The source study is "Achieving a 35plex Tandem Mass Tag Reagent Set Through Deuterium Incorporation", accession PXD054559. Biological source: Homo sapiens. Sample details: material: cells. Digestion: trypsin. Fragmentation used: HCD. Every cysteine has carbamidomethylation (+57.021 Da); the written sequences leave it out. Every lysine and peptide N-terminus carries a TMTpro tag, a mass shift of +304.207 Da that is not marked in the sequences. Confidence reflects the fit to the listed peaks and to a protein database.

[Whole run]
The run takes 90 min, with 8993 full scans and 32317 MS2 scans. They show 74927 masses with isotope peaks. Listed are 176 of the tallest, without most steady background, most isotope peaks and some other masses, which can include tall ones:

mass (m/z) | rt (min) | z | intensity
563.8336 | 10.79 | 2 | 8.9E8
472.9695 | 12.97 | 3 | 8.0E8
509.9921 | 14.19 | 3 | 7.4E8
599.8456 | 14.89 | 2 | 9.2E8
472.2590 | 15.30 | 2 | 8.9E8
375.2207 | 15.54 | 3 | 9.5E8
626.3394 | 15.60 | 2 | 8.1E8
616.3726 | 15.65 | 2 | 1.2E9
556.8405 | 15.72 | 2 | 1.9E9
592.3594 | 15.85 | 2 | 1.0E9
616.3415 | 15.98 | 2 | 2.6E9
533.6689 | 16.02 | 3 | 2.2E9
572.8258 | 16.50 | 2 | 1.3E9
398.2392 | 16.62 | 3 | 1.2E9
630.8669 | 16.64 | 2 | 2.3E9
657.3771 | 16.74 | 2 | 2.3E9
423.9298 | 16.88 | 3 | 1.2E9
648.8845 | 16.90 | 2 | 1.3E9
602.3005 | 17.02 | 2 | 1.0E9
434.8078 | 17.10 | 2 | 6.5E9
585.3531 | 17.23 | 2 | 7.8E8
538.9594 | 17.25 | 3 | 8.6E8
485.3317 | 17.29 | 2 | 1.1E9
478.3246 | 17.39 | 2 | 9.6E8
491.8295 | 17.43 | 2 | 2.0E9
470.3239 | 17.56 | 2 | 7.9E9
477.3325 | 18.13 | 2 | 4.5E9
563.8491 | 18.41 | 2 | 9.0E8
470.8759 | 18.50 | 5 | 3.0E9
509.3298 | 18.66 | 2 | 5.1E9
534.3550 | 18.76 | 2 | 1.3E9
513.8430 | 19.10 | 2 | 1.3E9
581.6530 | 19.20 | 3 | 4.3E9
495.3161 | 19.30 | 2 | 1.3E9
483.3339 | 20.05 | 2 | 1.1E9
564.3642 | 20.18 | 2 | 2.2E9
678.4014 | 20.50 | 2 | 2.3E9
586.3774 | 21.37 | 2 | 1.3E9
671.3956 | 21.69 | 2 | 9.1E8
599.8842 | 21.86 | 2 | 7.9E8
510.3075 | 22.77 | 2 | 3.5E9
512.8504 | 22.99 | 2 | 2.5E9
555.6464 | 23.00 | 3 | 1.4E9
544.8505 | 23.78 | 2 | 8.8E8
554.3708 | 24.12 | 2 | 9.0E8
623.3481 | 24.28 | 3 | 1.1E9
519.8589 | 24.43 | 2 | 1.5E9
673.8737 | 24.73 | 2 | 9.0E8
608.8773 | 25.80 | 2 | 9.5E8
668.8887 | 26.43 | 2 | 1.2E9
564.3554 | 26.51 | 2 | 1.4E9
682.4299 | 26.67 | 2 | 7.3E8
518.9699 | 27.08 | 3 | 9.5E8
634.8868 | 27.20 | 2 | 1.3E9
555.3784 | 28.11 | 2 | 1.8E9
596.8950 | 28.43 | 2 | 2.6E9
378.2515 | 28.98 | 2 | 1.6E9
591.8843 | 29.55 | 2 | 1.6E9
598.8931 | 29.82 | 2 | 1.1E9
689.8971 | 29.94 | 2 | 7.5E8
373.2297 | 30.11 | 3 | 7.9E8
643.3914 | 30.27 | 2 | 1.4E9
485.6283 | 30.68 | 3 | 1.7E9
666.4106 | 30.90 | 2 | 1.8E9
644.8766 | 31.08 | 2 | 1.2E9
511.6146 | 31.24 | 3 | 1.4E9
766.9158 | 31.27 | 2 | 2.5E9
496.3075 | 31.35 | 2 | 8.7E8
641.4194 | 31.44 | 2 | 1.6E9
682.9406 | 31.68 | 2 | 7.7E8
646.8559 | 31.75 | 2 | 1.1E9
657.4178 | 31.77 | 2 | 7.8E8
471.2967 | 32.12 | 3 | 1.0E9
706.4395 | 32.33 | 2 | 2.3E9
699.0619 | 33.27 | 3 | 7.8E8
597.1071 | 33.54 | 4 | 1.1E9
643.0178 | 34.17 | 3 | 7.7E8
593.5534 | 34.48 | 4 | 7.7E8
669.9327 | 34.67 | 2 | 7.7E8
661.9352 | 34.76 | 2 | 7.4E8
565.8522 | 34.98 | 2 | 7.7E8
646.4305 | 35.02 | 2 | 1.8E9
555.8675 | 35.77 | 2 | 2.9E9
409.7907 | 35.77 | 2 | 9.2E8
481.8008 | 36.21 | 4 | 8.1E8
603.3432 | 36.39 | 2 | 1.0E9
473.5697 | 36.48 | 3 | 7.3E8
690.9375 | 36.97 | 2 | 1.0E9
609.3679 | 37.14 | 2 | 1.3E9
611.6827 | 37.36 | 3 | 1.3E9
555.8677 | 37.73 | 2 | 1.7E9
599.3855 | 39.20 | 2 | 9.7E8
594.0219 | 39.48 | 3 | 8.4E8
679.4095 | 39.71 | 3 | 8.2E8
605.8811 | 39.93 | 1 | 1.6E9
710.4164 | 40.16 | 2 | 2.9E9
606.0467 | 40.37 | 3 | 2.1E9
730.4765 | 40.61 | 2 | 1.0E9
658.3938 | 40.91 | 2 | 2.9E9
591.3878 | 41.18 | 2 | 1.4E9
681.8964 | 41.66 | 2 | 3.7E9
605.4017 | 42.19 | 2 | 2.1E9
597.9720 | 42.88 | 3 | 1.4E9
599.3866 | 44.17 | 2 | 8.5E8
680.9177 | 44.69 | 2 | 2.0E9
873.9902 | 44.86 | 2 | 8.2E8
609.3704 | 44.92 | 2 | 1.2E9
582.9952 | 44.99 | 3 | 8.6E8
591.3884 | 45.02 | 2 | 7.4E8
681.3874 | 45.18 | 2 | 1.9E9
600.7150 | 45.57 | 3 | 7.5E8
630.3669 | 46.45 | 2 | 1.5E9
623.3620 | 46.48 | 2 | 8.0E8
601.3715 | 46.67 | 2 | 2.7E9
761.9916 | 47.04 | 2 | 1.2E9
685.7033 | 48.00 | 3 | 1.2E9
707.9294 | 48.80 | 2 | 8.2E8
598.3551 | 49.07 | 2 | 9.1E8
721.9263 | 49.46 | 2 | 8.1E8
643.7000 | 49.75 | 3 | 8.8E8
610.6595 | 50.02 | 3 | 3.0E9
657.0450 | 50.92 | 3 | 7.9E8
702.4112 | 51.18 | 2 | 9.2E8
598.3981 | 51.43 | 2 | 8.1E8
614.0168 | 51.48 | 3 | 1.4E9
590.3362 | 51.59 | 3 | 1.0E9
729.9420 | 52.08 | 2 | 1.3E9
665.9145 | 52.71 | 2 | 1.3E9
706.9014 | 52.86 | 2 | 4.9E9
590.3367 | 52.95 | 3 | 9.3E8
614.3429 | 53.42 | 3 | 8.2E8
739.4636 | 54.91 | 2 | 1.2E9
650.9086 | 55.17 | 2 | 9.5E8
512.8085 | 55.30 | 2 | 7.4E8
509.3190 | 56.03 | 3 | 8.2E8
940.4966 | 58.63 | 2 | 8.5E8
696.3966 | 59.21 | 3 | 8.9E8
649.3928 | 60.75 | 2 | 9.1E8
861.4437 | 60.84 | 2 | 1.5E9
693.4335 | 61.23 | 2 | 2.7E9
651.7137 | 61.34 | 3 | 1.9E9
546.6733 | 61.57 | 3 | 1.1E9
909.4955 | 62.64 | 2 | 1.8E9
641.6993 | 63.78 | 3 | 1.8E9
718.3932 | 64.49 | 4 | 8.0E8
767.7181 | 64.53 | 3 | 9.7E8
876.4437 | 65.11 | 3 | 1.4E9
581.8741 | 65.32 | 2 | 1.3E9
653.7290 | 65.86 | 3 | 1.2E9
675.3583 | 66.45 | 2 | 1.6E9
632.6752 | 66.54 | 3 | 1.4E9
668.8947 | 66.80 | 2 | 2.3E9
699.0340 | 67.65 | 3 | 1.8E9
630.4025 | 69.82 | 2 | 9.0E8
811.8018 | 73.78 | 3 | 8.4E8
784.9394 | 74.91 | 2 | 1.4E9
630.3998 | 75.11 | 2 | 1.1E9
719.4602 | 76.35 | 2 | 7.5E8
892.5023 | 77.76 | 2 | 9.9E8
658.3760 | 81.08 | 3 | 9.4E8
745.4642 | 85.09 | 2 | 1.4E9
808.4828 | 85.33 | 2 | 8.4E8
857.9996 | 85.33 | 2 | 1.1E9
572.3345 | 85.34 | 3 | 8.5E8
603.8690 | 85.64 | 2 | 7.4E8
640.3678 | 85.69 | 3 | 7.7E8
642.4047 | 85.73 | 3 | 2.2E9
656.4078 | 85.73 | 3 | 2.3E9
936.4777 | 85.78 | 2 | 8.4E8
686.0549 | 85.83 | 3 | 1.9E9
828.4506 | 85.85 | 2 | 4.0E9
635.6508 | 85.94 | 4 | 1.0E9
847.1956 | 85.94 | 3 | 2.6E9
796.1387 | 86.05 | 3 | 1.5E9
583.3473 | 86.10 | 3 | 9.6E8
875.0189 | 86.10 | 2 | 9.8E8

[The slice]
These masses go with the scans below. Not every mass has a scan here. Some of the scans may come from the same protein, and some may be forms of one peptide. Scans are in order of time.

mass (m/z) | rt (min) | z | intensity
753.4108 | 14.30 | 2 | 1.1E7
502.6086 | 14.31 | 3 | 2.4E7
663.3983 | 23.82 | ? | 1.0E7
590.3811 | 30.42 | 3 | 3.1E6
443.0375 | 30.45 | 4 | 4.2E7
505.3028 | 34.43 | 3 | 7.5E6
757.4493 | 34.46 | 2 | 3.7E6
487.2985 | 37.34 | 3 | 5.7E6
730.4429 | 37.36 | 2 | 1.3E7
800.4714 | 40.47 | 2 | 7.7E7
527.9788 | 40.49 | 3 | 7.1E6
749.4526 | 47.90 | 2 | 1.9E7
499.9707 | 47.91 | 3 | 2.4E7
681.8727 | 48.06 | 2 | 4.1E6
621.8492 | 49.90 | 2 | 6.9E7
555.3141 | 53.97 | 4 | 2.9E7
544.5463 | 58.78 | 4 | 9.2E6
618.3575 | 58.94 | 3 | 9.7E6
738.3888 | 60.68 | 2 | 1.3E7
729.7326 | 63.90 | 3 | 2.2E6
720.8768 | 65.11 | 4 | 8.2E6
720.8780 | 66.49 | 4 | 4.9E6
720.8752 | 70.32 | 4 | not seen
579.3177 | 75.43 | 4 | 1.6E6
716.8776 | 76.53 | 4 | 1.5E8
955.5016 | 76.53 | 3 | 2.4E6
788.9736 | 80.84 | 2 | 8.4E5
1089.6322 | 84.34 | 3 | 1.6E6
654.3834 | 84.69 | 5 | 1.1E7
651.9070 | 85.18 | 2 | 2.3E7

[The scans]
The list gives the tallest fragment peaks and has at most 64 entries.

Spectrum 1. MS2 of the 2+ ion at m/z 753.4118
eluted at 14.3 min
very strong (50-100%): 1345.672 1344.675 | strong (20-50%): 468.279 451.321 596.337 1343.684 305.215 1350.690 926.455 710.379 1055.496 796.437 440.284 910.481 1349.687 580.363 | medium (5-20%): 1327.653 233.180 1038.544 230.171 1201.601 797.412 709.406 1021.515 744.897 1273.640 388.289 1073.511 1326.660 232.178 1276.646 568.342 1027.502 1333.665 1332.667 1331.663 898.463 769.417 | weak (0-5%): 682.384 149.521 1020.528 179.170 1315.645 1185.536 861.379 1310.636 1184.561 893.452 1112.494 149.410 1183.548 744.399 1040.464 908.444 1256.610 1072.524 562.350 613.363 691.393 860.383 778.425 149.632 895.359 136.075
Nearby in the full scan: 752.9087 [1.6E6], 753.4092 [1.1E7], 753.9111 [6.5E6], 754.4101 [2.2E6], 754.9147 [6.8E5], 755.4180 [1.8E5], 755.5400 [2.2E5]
Ions assigned: 451.32 (y1), 580.36 (y2), 709.41 (y3), 796.44 (y4), 910.48 (y5), 1038.54 (y6), 468.28 (b1), 596.34 (b2), 710.38 (b3), 797.41 (b4), 926.46 (b5), 1055.50 (b6), 562.35 (y2-H2O), 691.39 (y3-H2O), 778.43 (y4-H2O), 893.45 (y5-NH3), 1020.53 (y6-H2O), 1021.52 (y6-NH3), 908.44 (b5-H2O), 440.28 (a1), 568.34 (a2), 682.38 (a3), 769.42 (a4), 898.46 (a5), 1027.50 (a6), 744.40 (prec-H2O^2), 744.90 (prec-NH3^2), 136.08 (imm(Y)), 305.22 (whole tag)
Call: YQNSEEK (near certain, 99%)
From: Shootin-1 (SHTN1, A0MZ66)

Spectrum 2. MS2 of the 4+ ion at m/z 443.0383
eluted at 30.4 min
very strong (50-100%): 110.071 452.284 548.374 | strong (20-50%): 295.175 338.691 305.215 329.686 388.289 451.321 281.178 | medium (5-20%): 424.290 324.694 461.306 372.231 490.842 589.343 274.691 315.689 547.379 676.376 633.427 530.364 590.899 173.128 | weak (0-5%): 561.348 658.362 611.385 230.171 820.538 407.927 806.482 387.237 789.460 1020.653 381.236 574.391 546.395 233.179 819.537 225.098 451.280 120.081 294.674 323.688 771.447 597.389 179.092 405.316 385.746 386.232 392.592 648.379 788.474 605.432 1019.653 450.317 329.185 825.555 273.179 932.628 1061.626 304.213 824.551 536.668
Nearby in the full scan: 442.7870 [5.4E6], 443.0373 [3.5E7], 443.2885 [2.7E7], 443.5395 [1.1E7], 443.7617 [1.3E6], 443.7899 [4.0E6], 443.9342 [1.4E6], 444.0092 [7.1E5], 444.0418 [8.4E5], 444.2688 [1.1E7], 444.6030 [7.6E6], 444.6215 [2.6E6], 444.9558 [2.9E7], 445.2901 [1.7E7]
Ions assigned: 451.32 (y1), 548.37 (y2), 274.69 (y2^2), 490.84 (y3^2), 590.90 (y5^2), 452.28 (b1), 589.34 (b2), 295.18 (b2^2), 676.38 (b3), 338.69 (b3^2), 789.46 (b4), 611.39 (b5^2), 407.93 (b5^3), 530.36 (y2-H2O), 658.36 (b3-H2O), 329.69 (b3-H2O^2), 771.45 (b4-H2O), 386.23 (b4-H2O^2), 424.29 (a1), 561.35 (a2), 648.38 (a3), 225.10 (int HS), 546.40 (int LK), 633.43 (int SLK), 110.07 (imm(H)), 120.08 (imm(F)), 305.22 (whole tag)
Call: FHSLKPK (near certain, 99%)
From: EH domain-containing protein 4 (EHD4, Q9H223) (or a close relative)

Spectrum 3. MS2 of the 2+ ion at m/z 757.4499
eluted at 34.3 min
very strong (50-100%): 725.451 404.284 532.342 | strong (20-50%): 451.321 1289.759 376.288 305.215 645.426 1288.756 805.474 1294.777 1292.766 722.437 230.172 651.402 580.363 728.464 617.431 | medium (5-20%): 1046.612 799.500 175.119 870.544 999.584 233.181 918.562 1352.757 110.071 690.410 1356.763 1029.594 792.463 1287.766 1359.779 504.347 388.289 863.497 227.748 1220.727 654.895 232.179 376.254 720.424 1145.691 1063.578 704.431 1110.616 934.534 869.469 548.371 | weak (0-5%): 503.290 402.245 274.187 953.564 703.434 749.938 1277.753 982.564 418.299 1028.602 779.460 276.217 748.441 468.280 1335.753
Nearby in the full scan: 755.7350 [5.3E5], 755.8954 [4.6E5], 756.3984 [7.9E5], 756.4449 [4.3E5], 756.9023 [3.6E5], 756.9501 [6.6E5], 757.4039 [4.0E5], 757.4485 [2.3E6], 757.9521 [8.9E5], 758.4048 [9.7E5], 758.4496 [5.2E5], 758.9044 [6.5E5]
Ions assigned: 451.32 (y1), 580.36 (y2), 651.40 (y3), 722.44 (y4), 869.47 (y5), 982.56 (y6), 1110.62 (y7), 404.28 (b1), 532.34 (b2), 645.43 (b3), 792.46 (b4), 863.50 (b5), 934.53 (b6), 1063.58 (b7), 704.43 (y4-H2O), 805.47 (y5-CH4SO), 918.56 (y6-CH4SO), 1046.61 (y7-CH4SO), 728.46 (b4-CH4SO), 799.50 (b5-CH4SO), 870.54 (b6-CH4SO), 999.58 (b7-CH4SO), 376.29 (a1), 504.35 (a2), 617.43 (a3), 725.45 (prec-CH4SO^2), 748.44 (prec-H2O^2), 305.22 (whole tag)
Call: VQLM(+15.99)AAEK (near certain, 99%)
From: E3 ubiquitin-protein ligase BRE1A (RNF20, Q5VTR2)

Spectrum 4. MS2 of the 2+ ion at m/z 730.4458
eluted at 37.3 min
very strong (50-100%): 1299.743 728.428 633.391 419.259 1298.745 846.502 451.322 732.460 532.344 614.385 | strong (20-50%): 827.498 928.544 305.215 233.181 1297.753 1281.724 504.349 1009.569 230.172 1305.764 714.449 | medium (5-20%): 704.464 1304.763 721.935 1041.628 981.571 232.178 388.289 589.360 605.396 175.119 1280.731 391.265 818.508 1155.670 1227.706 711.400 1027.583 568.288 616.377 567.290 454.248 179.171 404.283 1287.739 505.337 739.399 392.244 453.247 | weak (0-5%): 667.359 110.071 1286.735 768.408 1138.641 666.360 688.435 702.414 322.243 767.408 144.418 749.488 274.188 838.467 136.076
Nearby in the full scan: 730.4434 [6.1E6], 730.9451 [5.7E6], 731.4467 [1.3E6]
Ions assigned: 451.32 (y1), 614.39 (y2), 728.43 (y3), 827.50 (y4), 928.54 (y5), 1041.63 (y6), 419.26 (b1), 532.34 (b2), 633.39 (b3), 732.46 (b4), 846.50 (b5), 1009.57 (b6), 711.40 (y3-NH3), 714.45 (b4-H2O), 391.27 (a1), 504.35 (a2), 605.40 (a3), 704.46 (a4), 818.51 (a5), 981.57 (a6), 721.94 (prec-NH3^2), 136.08 (imm(Y)), 305.22 (whole tag)
Call: NLTVNYK (near certain, 99%)
From: Sulfide:quinone oxidoreductase, mitochondrial (SQOR, Q9Y6N5)

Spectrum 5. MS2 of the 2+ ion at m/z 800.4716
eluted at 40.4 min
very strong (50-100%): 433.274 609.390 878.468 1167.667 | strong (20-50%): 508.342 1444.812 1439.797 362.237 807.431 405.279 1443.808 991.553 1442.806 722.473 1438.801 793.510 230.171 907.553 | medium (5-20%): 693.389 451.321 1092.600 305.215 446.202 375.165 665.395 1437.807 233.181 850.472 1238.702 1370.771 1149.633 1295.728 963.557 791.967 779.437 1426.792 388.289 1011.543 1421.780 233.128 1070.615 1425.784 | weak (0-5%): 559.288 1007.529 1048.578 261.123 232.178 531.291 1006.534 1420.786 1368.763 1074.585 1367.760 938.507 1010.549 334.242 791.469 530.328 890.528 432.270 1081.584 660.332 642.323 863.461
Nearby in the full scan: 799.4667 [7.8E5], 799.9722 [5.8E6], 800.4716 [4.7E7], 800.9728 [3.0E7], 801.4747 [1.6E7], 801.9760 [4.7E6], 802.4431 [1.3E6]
Ions assigned: 451.32 (y1), 508.34 (y2), 609.39 (y3), 722.47 (y4), 793.51 (y5), 907.55 (y6), 1070.62 (y7), 1167.67 (y8), 1238.70 (y9), 362.24 (b1), 433.27 (b2), 530.33 (b3), 693.39 (b4), 807.43 (b5), 878.47 (b6), 991.55 (b7), 1092.60 (b8), 1149.63 (b9), 890.53 (y6-NH3), 1074.59 (b8-H2O), 334.24 (a1), 405.28 (a2), 665.40 (a4), 779.44 (a5), 850.47 (a6), 963.56 (a7), 791.47 (prec-H2O^2), 233.13 (int PY-CO), 261.12 (int PY), 375.17 (int PYN), 446.20 (int APYN), 559.29 (int PYNAL), 660.33 (int PYNALT), 305.22 (whole tag), 791.97 (prec-H2O^2 isotope)
Call: GAPYNALTGK (near certain, 99%)
From: Neudesin (NENF, Q9UMX5)

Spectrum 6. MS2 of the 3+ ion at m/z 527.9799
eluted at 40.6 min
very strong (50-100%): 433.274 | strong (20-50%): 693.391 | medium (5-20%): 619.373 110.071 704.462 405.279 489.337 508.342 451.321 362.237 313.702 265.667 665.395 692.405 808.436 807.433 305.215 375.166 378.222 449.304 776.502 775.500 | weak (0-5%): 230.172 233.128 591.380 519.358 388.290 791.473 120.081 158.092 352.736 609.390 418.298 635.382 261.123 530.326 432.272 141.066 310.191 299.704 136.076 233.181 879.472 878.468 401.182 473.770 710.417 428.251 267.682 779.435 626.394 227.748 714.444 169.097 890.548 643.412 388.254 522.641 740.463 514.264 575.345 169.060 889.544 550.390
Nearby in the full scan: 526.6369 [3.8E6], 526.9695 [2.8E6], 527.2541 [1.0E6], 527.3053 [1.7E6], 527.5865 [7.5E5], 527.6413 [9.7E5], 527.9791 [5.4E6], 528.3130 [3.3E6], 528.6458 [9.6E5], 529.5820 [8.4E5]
Against scan 5, this peptide measures about 18.01 Da lighter. Shared peaks include that scan's b1, b2, b3, b4, b5, b6, y1 and y2. Moved by the same mass: that scan's y3 to 591.38, y4 to 704.46, y5 to 775.50, y6 to 889.54.
Ions assigned: 451.32 (y1), 508.34 (y2), 591.38 (y3), 704.46 (y4), 352.74 (y4^2), 775.50 (y5), 388.25 (y5^2), 889.54 (y6), 362.24 (b1), 433.27 (b2), 530.33 (b3), 693.39 (b4), 807.43 (b5), 878.47 (b6), 405.28 (a2), 665.40 (a4), 779.44 (a5), 141.07 (int T(-18.01)G), 169.10 (int AP), 233.13 (int PY-CO), 261.12 (int PY), 375.17 (int PYN), 136.08 (imm(Y)), 305.22 (whole tag), 808.44 (b5 isotope), 879.47 (b6 isotope)
Call: GAPYNALT(-18.01)GK (very likely, 85%)
From: Neudesin (NENF, Q9UMX5)

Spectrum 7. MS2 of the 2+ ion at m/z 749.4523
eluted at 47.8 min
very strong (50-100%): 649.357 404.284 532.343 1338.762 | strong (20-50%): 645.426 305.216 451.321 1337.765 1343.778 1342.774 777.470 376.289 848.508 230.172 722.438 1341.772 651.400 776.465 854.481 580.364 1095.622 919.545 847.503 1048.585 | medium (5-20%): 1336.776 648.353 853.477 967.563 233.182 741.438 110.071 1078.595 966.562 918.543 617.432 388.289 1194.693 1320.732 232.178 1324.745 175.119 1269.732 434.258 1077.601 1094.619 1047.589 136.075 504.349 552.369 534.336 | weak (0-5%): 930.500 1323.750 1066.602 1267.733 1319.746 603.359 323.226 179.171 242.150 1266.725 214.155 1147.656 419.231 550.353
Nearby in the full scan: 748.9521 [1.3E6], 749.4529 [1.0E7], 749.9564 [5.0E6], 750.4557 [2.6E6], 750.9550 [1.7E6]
Compared with scan 3, the neutral mass is about 16.00 Da lighter. Shared peaks include that scan's b1, b2, b3, y1, y2, y3 and y4. Moved by the same mass: that scan's b4 to 776.47, b5 to 847.50, b6 to 918.54, b7 to 1047.59, y5 to 853.48.
Ions assigned: 451.32 (y1), 580.36 (y2), 651.40 (y3), 722.44 (y4), 853.48 (y5), 966.56 (y6), 1094.62 (y7), 404.28 (b1), 532.34 (b2), 645.43 (b3), 776.47 (b4), 847.50 (b5), 918.54 (b6), 1047.59 (b7), 1077.60 (y7-NH3), 376.29 (a1), 504.35 (a2), 617.43 (a3), 305.22 (whole tag)
Call: VQLMAAEK (near certain, 99%)
From: E3 ubiquitin-protein ligase BRE1A (RNF20, Q5VTR2)

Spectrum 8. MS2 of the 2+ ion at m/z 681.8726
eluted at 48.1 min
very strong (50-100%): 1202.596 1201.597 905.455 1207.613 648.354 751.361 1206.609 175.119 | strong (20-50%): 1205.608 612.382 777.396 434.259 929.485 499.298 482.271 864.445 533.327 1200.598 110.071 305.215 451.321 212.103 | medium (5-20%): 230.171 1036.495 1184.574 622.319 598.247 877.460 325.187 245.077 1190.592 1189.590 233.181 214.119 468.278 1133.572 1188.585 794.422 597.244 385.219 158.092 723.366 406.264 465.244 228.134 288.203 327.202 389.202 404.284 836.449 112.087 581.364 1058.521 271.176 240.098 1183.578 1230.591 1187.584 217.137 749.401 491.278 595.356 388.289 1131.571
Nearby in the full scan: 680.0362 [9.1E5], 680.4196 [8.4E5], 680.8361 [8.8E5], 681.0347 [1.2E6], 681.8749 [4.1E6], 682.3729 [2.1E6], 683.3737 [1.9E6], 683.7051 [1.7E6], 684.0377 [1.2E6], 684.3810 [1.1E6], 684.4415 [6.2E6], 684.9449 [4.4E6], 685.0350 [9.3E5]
Ions assigned: 175.12 (y1), 288.20 (y2), 499.30 (y4), 612.38 (y5), 929.49 (y8), 465.24 (y8^2), 434.26 (b1), 491.28 (b2), 622.32 (b3), 751.36 (b4), 864.45 (b5), 158.09 (y1-NH3), 271.18 (y2-NH3), 385.22 (y3-NH3), 482.27 (y4-NH3), 595.36 (y5-NH3), 1058.52 (b7-NH3), 406.26 (a1), 723.37 (a4), 836.45 (a5), 325.19 (int IPN), 112.09 (imm(R-NH3)), 305.22 (whole tag)
Call: EGMEIPNLR (near certain, 99%)
From: Vacuolar protein sorting-associated protein 41 homolog (VPS41, P49754)

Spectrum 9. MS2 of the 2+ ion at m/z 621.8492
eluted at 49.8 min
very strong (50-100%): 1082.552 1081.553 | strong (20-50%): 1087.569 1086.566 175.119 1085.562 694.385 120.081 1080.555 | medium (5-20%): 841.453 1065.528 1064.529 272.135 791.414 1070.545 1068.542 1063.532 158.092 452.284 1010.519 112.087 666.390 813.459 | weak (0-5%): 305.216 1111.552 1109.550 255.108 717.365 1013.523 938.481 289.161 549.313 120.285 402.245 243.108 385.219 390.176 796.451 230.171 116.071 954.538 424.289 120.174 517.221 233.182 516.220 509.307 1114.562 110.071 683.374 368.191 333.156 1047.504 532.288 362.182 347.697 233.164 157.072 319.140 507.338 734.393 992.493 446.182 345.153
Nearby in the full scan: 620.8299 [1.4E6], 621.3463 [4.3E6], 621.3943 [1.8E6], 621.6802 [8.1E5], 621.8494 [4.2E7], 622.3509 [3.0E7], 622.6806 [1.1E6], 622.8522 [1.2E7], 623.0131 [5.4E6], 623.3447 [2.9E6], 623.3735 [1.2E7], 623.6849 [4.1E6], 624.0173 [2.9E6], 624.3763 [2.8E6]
Ions assigned: 175.12 (y1), 289.16 (y2), 402.25 (y3), 549.31 (y4), 734.39 (y6), 791.41 (y7), 452.28 (b1), 509.31 (b2), 694.39 (b4), 841.45 (b5), 954.54 (b6), 158.09 (y1-NH3), 272.14 (y2-NH3), 385.22 (y3-NH3), 532.29 (y4-NH3), 717.37 (y6-NH3), 424.29 (a1), 666.39 (a4), 813.46 (a5), 243.11 (int GNA), 333.16 (int NAF), 390.18 (int GNAF), 112.09 (imm(R-NH3)), 120.08 (imm(F)), 305.22 (whole tag)
Call: FGNAFLNR (near certain, 99%)
From: EH domain-containing protein 4 (EHD4, Q9H223) (or a close relative)

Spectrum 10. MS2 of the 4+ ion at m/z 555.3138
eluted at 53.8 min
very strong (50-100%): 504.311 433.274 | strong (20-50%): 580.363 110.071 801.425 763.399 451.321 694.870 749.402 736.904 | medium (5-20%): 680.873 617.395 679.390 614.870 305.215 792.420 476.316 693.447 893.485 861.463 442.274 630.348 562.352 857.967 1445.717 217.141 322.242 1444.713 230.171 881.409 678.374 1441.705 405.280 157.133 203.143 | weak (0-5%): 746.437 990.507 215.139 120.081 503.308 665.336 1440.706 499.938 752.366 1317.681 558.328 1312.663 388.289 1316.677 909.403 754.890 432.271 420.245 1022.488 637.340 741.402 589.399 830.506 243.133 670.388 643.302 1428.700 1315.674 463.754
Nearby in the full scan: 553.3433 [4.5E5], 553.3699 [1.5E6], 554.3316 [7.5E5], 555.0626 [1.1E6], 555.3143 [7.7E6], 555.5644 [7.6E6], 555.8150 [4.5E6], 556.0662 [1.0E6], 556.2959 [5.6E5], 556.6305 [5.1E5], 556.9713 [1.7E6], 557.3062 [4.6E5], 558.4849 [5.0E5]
Ions assigned: 451.32 (y1), 580.36 (y2), 693.45 (y3), 830.51 (y4), 558.33 (y6^2), 614.87 (y7^2), 679.39 (y8^2), 736.90 (y9^2), 801.43 (y10^2), 857.97 (y11^2), 893.49 (y12^2), 433.27 (b1), 504.31 (b2), 617.40 (b3), 746.44 (b4), 861.46 (b5), 990.51 (b6), 630.35 (b8^2), 694.87 (b9^2), 763.40 (b10^2), 562.35 (y2-H2O), 670.39 (y8-H2O^2), 792.42 (y10-H2O^2), 754.89 (b10-NH3^2), 405.28 (a1), 476.32 (a2), 589.40 (a3), 215.14 (int IE-CO), 243.13 (int IE), 110.07 (imm(H)), 305.22 (whole tag)
Call: QAIEDELREHIEK (near certain, 99%)
From: E3 ubiquitin-protein ligase BRE1A (RNF20, Q5VTR2)

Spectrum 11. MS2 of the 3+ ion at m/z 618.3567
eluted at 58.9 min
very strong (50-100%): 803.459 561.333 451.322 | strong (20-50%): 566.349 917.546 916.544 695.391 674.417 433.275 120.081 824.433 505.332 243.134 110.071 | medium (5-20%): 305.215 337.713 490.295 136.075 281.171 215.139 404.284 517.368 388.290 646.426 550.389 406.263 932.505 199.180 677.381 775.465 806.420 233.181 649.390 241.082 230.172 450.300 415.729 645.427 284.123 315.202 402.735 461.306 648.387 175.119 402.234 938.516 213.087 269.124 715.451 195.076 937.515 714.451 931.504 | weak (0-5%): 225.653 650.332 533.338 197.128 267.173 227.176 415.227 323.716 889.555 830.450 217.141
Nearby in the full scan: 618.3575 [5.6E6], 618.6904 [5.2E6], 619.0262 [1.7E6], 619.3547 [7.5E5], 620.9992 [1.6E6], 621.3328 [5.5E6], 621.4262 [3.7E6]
Ions assigned: 451.32 (y1), 566.35 (y2), 695.39 (y3), 824.43 (y4), 937.52 (y5), 433.28 (b1), 561.33 (b2), 674.42 (b3), 803.46 (b4), 916.54 (b5), 677.38 (y3-H2O), 806.42 (y4-H2O), 533.34 (a2), 646.43 (a3), 775.47 (a4), 199.18 (int LL-CO), 215.14 (int LE-CO), 227.18 (int LL), 243.13 (int LE), 305.22 (whole tag), 917.55 (b5 isotope), 938.52 (y5 isotope)
Call: QQLELLEEDK (near certain, 99%)
From: Shootin-1 (SHTN1, A0MZ66)

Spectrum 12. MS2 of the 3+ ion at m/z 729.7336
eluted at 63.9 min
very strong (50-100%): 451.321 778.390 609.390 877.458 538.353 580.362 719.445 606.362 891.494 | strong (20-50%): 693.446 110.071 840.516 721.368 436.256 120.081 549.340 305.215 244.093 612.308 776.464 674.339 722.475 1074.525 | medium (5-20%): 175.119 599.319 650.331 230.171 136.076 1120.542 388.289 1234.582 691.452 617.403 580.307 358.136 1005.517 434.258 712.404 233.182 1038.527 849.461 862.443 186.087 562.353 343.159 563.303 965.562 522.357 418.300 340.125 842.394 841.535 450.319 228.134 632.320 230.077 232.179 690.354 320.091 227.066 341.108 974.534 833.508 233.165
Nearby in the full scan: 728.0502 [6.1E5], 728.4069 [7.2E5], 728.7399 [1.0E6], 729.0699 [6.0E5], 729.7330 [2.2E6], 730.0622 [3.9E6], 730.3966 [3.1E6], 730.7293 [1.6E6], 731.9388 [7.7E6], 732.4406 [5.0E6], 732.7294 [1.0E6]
Ions assigned: 451.32 (y1), 580.36 (y2), 693.45 (y3), 840.52 (y4), 434.26 (b1), 563.30 (b2), 650.33 (b3), 721.37 (b4), 778.39 (b5), 877.46 (b6), 1005.52 (b7), 1120.54 (b8), 1234.58 (b9), 562.35 (y2-H2O), 632.32 (b3-H2O), 849.46 (a6), 228.13 (int AGV), 343.16 (int VQD), 358.14 (int QDN), 120.08 (imm(F)), 305.22 (whole tag)
Call: EESAGVQDNLFLEK (near certain, 99%)
From: Nuclear factor NF-kappa-B p105 subunit (NFKB1, P19838)

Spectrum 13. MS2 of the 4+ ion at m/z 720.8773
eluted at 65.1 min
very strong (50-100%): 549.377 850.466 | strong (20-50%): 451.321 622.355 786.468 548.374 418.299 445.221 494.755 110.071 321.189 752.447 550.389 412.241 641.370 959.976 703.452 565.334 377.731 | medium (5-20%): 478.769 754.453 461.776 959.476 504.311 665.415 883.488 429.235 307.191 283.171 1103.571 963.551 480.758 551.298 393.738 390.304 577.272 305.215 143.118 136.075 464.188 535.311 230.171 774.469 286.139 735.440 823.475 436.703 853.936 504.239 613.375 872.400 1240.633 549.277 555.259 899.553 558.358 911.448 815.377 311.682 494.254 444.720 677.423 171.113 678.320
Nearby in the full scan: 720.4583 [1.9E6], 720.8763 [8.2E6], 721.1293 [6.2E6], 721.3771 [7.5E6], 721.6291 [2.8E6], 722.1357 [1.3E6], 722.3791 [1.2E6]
Ions assigned: 451.32 (y1), 550.39 (y2), 665.42 (y3), 752.45 (y4), 883.49 (y5), 1103.57 (y7), 1240.63 (y8), 959.48 (y15^2), 418.30 (b1), 565.33 (b2), 622.36 (b3), 735.44 (b4), 850.47 (b5), 963.55 (b6), 558.36 (b3-CH4SO), 786.47 (b5-CH4SO), 899.55 (b6-CH4SO), 390.30 (a1), 286.14 (int GLD), 464.19 (int PDGGH), 577.27 (int PDGGHL), 110.07 (imm(H)), 136.08 (imm(Y)), 305.22 (whole tag), 959.98 (y15^2 isotope)
Call: IM(+15.99)GLDLPDGGHLTHGYMSDVK (near certain, 99%)
From: Serine hydroxymethyltransferase, mitochondrial (SHMT2, P34897)

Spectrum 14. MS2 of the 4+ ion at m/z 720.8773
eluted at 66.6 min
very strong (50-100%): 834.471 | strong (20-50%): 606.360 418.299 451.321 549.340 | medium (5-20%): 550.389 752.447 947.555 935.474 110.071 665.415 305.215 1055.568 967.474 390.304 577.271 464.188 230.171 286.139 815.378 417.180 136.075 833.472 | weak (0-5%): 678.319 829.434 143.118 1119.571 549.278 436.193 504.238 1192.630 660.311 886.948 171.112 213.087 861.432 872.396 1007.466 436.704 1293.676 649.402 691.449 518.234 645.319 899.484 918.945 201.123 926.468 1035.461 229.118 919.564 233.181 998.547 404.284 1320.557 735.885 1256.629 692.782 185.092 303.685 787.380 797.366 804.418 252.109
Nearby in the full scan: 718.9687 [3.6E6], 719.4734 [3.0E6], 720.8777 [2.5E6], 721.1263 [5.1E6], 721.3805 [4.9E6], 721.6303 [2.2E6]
The same precursor as scan 13, but 2 min later. A modification may sit on another residue here, which would move the fragments between the two sites. The peaks in common include scan 13's b1, y1, y2, y3 and y4.
Ions assigned: 451.32 (y1), 550.39 (y2), 665.42 (y3), 752.45 (y4), 899.48 (y5), 1119.57 (y7), 1256.63 (y8), 735.89 (y10^2), 804.42 (y11^2), 861.43 (y13^2), 918.95 (y14^2), 967.47 (y15^2), 645.32 (y15^3), 418.30 (b1), 549.34 (b2), 606.36 (b3), 834.47 (b5), 947.56 (b6), 998.55 (y6-CH4SO), 1055.57 (y7-CH4SO), 1192.63 (y8-CH4SO), 1293.68 (y9-CH4SO), 829.43 (y13-CH4SO^2), 886.95 (y14-CH4SO^2), 935.47 (y15-CH4SO^2), 390.30 (a1), 919.56 (a6), 143.12 (int GL-CO), 171.11 (int GL), 185.09 (int PD-CO), 201.12 (int LD-CO), 213.09 (int PD), 229.12 (int LD), 252.11 (int GGH), 286.14 (int GLD), 417.18 (int MGLD), 464.19 (int PDGGH), 577.27 (int PDGGHL), 110.07 (imm(H)), 136.08 (imm(Y)), 305.22 (whole tag)
Call: IMGLDLPDGGHLTHGYM(+15.99)SDVK (near certain, 99%)
From: Serine hydroxymethyltransferase, mitochondrial (SHMT2, P34897)

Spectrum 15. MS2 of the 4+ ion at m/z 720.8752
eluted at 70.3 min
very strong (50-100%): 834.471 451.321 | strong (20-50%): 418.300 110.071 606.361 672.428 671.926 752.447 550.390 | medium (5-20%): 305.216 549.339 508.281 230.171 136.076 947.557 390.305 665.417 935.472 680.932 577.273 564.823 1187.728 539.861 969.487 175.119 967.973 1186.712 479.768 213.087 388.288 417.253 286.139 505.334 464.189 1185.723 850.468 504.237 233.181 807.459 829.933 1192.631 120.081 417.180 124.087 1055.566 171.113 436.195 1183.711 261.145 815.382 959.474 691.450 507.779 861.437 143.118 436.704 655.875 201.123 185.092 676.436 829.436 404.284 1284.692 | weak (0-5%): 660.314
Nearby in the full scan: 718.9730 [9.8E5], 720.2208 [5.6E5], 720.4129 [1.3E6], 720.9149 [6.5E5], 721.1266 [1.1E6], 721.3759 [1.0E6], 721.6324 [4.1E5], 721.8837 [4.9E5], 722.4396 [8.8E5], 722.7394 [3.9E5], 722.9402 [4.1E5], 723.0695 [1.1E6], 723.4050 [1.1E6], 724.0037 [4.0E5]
Same precursor as scan 13, but 5 min later. A modification may sit on another residue here, which would move the fragments between the two sites. The peaks in common include that scan's b1, y1, y2, y3 and y4.
Ions assigned: 451.32 (y1), 550.39 (y2), 665.42 (y3), 752.45 (y4), 861.44 (y13^2), 418.30 (b1), 549.34 (b2), 606.36 (b3), 834.47 (b5), 947.56 (b6), 1055.57 (y7-CH4SO), 1192.63 (y8-CH4SO), 829.44 (y13-CH4SO^2), 390.31 (a1), 143.12 (int GL-CO), 171.11 (int GL), 185.09 (int PD-CO), 213.09 (int PD), 286.14 (int GLD), 417.18 (int MGLD), 464.19 (int PDGGH), 577.27 (int PDGGHL), 110.07 (imm(H)), 136.08 (imm(Y)), 305.22 (whole tag), 829.93 (y13-CH4SO^2 isotope)
Call: IMGLDLPDGGHLTHGYM(+15.99)SDVK (near certain, 99%)
From: Serine hydroxymethyltransferase, mitochondrial (SHMT2, P34897)

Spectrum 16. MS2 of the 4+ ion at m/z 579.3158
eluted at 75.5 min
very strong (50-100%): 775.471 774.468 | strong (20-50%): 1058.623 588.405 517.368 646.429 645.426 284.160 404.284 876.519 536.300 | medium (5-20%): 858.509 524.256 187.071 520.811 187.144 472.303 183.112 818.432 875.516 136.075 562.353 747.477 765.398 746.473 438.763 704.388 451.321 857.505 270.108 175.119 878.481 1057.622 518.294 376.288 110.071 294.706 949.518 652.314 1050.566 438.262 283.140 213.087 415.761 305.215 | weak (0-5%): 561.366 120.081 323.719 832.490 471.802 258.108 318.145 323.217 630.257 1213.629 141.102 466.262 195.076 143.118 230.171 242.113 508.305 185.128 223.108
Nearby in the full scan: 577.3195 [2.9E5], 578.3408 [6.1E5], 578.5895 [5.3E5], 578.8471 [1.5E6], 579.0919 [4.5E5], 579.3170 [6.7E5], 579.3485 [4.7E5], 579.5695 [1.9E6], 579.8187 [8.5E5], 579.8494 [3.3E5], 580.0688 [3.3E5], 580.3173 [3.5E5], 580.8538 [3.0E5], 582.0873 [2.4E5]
Ions assigned: 175.12 (y1), 524.26 (y4), 652.31 (y5), 765.40 (y6), 878.48 (y7), 949.52 (y8), 1050.57 (y9), 1213.63 (y10), 536.30 (b3), 704.39 (b5), 818.43 (b6), 318.15 (y5-NH3^2), 466.26 (y8-H2O^2), 508.31 (a3), 110.07 (imm(H)), 136.08 (imm(Y)), 305.22 (whole tag)
Call: SGSPANLAVYTALLQPHDR (near certain, 99%)
From: Serine hydroxymethyltransferase, mitochondrial (SHMT2, P34897)

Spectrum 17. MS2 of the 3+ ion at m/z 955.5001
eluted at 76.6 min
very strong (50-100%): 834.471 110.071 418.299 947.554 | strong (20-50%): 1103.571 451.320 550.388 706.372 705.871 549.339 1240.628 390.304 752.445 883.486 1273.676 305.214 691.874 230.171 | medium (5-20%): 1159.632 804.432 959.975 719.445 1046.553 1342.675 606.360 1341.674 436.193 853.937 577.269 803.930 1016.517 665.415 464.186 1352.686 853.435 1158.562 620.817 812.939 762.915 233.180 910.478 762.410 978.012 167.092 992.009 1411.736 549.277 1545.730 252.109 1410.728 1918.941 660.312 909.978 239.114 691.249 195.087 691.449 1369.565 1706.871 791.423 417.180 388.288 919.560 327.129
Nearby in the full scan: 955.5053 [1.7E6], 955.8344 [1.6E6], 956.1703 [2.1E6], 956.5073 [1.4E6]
Compared with scan 15, the neutral mass is about 15.99 Da lighter. Recurring here: that scan's b2, b3, b5, b6, y1, y2, y3 and y4. Moved by the same mass, divided by the ion's charge: that scan's y13^2 to 853.44.
Ions assigned: 451.32 (y1), 550.39 (y2), 665.42 (y3), 752.45 (y4), 883.49 (y5), 1046.55 (y6), 1103.57 (y7), 1240.63 (y8), 620.82 (y8^2), 1341.67 (y9), 853.44 (y13^2), 418.30 (b1), 549.34 (b2), 606.36 (b3), 719.45 (b4), 834.47 (b5), 947.55 (b6), 1159.63 (b8), 1273.68 (b10), 1410.73 (b11), 705.87 (b11^2), 762.41 (b12^2), 812.94 (b13^2), 909.98 (b15^2), 803.93 (b13-H2O^2), 390.30 (a1), 691.45 (a4), 919.56 (a6), 167.09 (int GH-CO), 195.09 (int GH), 239.11 (int TH), 252.11 (int GGH), 327.13 (int PDGG), 417.18 (int MGLD), 464.19 (int PDGGH), 577.27 (int PDGGHL), 110.07 (imm(H)), 305.21 (whole tag), 706.37 (b11^2 isotope), 762.92 (b12^2 isotope), 804.43 (b13-H2O^2 isotope), 853.94 (y13^2 isotope), 910.48 (b15^2 isotope), 1342.68 (y9 isotope), 1411.74 (b11 isotope)
Call: IMGLDLPDGGHLTHGYMSDVK (near certain, 99%)
From: Serine hydroxymethyltransferase, mitochondrial (SHMT2, P34897)

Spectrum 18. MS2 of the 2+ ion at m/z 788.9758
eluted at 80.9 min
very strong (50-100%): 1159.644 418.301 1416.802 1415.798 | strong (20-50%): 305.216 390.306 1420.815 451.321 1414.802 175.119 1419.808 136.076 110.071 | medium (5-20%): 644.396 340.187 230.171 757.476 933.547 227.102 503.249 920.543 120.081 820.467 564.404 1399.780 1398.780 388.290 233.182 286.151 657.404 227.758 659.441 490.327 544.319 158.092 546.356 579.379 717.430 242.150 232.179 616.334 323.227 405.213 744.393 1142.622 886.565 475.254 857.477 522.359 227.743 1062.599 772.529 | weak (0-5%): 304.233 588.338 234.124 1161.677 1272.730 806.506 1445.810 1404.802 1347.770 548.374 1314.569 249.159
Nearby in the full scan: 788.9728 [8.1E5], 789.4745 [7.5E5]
Ions assigned: 175.12 (y1), 544.32 (y4), 657.40 (y5), 820.47 (y6), 933.55 (y7), 1062.60 (y8), 1159.64 (y9), 418.30 (b1), 644.40 (b3), 757.48 (b4), 920.54 (b5), 1161.68 (b7), 158.09 (y1-NH3), 286.15 (y2-NH3), 1142.62 (y9-NH3), 390.31 (a1), 340.19 (int PEI), 405.21 (int YIQ), 503.25 (int PEIY), 616.33 (int PEIYI), 744.39 (int PEIYIQ), 136.08 (imm(Y)), 305.22 (whole tag)
Call: LPEIYIQLQR (near certain, 99%)
From: EH domain-containing protein 4 (EHD4, Q9H223)

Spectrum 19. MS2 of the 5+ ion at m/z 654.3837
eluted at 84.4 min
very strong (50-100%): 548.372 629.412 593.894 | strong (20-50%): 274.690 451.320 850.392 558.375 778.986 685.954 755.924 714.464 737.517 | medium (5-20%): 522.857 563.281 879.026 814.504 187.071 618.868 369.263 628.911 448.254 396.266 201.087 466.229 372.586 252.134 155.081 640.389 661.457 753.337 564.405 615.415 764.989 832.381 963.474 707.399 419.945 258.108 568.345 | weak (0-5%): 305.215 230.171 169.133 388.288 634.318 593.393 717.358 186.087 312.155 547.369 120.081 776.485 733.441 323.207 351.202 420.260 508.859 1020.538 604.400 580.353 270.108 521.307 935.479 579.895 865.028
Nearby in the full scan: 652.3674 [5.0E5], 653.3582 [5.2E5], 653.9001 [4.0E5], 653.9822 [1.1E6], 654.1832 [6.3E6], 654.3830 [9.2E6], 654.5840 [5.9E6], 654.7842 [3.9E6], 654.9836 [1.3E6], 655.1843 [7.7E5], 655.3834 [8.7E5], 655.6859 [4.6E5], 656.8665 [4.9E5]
Ions assigned: 451.32 (y1), 548.37 (y2), 274.69 (y2^2), 661.46 (y3), 776.49 (y4), 707.40 (y11^2), 755.92 (y12^2), 737.52 (b1), 369.26 (b1^2), 522.86 (b4^2), 558.38 (b5^2), 593.89 (b6^2), 629.41 (b7^2), 685.95 (b8^2), 714.46 (b9^2), 778.99 (b10^2), 814.50 (b11^2), 879.03 (b12^2), 155.08 (int PG), 187.07 (int GE), 201.09 (int EA), 252.13 (int PPG), 258.11 (int GEA), 312.16 (int PVD), 351.20 (int PGPV), 448.25 (int PPGPV), 466.23 (int PGPVD), 521.31 (int PPLAAA), 563.28 (int PPGPVD), 305.22 (whole tag)
Call: KPPLAAALGEAEPPGPVDATDLPK via the M+1 peak (near certain, 99%)
From: Cyclin-K (CCNK, O75909)

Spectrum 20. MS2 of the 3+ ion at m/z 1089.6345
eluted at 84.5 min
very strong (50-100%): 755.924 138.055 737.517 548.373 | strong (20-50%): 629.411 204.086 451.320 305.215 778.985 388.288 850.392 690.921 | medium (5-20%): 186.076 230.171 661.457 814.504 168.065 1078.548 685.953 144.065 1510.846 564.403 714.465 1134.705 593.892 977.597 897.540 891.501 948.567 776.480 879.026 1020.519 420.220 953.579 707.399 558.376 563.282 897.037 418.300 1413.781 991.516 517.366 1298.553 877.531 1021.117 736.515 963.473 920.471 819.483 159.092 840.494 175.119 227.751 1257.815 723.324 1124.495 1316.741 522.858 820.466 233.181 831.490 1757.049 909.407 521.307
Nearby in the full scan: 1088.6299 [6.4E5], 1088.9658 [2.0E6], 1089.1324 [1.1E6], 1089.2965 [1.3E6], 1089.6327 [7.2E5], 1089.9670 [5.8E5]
Ions assigned: 451.32 (y1), 548.37 (y2), 661.46 (y3), 776.48 (y4), 877.53 (y5), 948.57 (y6), 1316.74 (y10), 1413.78 (y11), 707.40 (y11^2), 1510.85 (y12), 755.92 (y12^2), 737.52 (b1), 522.86 (b4^2), 558.38 (b5^2), 593.89 (b6^2), 1257.82 (b7), 629.41 (b7^2), 685.95 (b8^2), 714.47 (b9^2), 778.99 (b10^2), 814.50 (b11^2), 1757.05 (b12), 879.03 (b12^2), 521.31 (int PPLAAA), 563.28 (int PPGPVD), 305.22 (whole tag)
Call: KPPLAAALGEAEPPGPVDATDLPK (near certain, 99%)
From: Cyclin-K (CCNK, O75909)

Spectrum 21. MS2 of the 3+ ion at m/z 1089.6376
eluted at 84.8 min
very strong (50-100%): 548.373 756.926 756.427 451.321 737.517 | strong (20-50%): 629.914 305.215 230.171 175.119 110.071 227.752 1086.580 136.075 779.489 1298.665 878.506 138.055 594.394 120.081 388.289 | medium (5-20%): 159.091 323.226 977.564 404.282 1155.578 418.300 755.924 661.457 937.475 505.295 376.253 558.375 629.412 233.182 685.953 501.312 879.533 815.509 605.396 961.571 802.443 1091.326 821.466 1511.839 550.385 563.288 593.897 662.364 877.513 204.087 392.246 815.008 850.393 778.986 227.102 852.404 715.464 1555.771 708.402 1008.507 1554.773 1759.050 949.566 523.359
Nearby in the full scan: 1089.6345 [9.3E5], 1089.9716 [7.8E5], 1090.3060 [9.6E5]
The same precursor as scan 20 and at about the same time. Recurring here: that scan's b6^2, b7^2, b8^2, b10^2, y1, y2, y3 and y12^2.
Ions assigned: 451.32 (y1), 548.37 (y2), 661.46 (y3), 755.92 (y12^2), 737.52 (b1), 558.38 (b5^2), 593.90 (b6^2), 629.41 (b7^2), 685.95 (b8^2), 778.99 (b10^2), 305.22 (whole tag)
Call: KPPLAAALGEAEPPGPVDATDLPK (very likely, 90%)
From: Cyclin-K (CCNK, O75909)

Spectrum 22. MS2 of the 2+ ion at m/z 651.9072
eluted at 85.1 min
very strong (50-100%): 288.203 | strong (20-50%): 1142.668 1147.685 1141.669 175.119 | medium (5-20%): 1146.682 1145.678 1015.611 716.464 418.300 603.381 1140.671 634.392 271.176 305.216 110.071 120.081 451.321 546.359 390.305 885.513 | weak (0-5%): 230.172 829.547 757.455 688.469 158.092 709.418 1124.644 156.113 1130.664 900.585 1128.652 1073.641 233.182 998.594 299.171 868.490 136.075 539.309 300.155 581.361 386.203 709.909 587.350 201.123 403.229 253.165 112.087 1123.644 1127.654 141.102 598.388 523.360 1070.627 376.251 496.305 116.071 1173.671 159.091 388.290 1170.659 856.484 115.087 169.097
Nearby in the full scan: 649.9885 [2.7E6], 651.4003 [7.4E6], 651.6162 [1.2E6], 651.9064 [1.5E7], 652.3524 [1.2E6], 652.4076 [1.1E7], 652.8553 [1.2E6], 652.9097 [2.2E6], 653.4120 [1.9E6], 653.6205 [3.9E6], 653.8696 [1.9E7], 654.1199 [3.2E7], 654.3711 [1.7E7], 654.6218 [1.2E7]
Ions assigned: 175.12 (y1), 288.20 (y2), 403.23 (y3), 587.35 (y5), 757.46 (y7), 885.51 (y8), 418.30 (b1), 546.36 (b2), 603.38 (b3), 716.46 (b4), 829.55 (b5), 900.59 (b6), 1015.61 (b7), 158.09 (y1-NH3), 271.18 (y2-NH3), 386.20 (y3-NH3), 868.49 (y8-NH3), 998.59 (b7-NH3), 390.31 (a1), 688.47 (a4), 299.17 (int QGI), 300.16 (int LAD), 112.09 (imm(R-NH3)), 305.22 (whole tag)
Call: LQGILADLR (near certain, 99%)
From: Striatin-4 (STRN4, Q9NRL3)

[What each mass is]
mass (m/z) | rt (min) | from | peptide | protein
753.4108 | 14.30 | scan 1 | YQNSEEK | SHTN1
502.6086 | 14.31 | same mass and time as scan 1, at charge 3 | YQNSEEK | SHTN1
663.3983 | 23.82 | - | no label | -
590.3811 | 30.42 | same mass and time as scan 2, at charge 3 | FHSLKPK | EHD4 (or a close relative)
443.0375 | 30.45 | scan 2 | FHSLKPK | EHD4 (or a close relative)
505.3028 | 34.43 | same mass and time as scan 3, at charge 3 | VQLM(+15.99)AAEK | RNF20
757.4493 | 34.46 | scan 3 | VQLM(+15.99)AAEK | RNF20
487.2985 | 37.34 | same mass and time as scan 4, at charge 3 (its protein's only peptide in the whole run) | NLTVNYK | SQOR (rests on one peptide)
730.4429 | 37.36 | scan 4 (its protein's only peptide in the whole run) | NLTVNYK | SQOR (rests on one peptide)
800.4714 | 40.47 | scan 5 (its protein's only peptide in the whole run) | GAPYNALTGK | NENF (rests on one peptide)
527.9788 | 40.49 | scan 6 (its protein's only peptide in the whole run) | GAPYNALT(-18.01)GK | NENF (rests on one peptide)
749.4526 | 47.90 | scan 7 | VQLMAAEK | RNF20
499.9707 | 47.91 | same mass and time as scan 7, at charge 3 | VQLMAAEK | RNF20
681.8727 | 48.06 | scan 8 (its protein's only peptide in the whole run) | EGMEIPNLR | VPS41 (rests on one peptide)
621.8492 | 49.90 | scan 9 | FGNAFLNR | EHD4 (or a close relative)
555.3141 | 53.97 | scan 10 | QAIEDELREHIEK | RNF20
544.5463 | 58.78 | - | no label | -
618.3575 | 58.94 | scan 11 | QQLELLEEDK | SHTN1
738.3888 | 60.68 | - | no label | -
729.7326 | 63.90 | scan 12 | EESAGVQDNLFLEK | NFKB1
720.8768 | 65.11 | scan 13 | IM(+15.99)GLDLPDGGHLTHGYMSDVK | SHMT2
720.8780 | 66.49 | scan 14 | IMGLDLPDGGHLTHGYM(+15.99)SDVK | SHMT2
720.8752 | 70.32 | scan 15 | IMGLDLPDGGHLTHGYM(+15.99)SDVK | SHMT2
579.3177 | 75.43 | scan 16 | SGSPANLAVYTALLQPHDR | SHMT2
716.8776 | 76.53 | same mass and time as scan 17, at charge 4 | IMGLDLPDGGHLTHGYMSDVK | SHMT2
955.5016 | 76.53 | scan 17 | IMGLDLPDGGHLTHGYMSDVK | SHMT2
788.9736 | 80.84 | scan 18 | LPEIYIQLQR | EHD4
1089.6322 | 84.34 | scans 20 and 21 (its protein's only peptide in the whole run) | KPPLAAALGEAEPPGPVDATDLPK | CCNK (rests on one peptide)
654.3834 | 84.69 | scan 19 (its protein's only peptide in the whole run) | KPPLAAALGEAEPPGPVDATDLPK via the M+1 peak | CCNK (rests on one peptide)
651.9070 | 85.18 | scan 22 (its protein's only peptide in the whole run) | LQGILADLR | STRN4 (rests on one peptide)

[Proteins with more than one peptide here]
- Scans 1 and 11: 2 peptides of Shootin-1 (SHTN1, A0MZ66). These scans cover residues 308-317 and 324-330 of its 631 residues.
- Scans 2, 9 and 18: 3 peptides of EH domain-containing protein 4 (EHD4, Q9H223). These scans cover residues 131-138, 338-347 and 374-380 of its 541 residues. 2 of the peptides could also come from a close relative.
- Scans 3, 7 and 10: 2 peptides of E3 ubiquitin-protein ligase BRE1A (RNF20, Q5VTR2). These scans cover residues 66-78 and 661-668 of its 975 residues.
- Scans 13, 14, 15, 16 and 17: 2 peptides of Serine hydroxymethyltransferase, mitochondrial (SHMT2, P34897). These scans cover residues 142-181 of its 504 residues.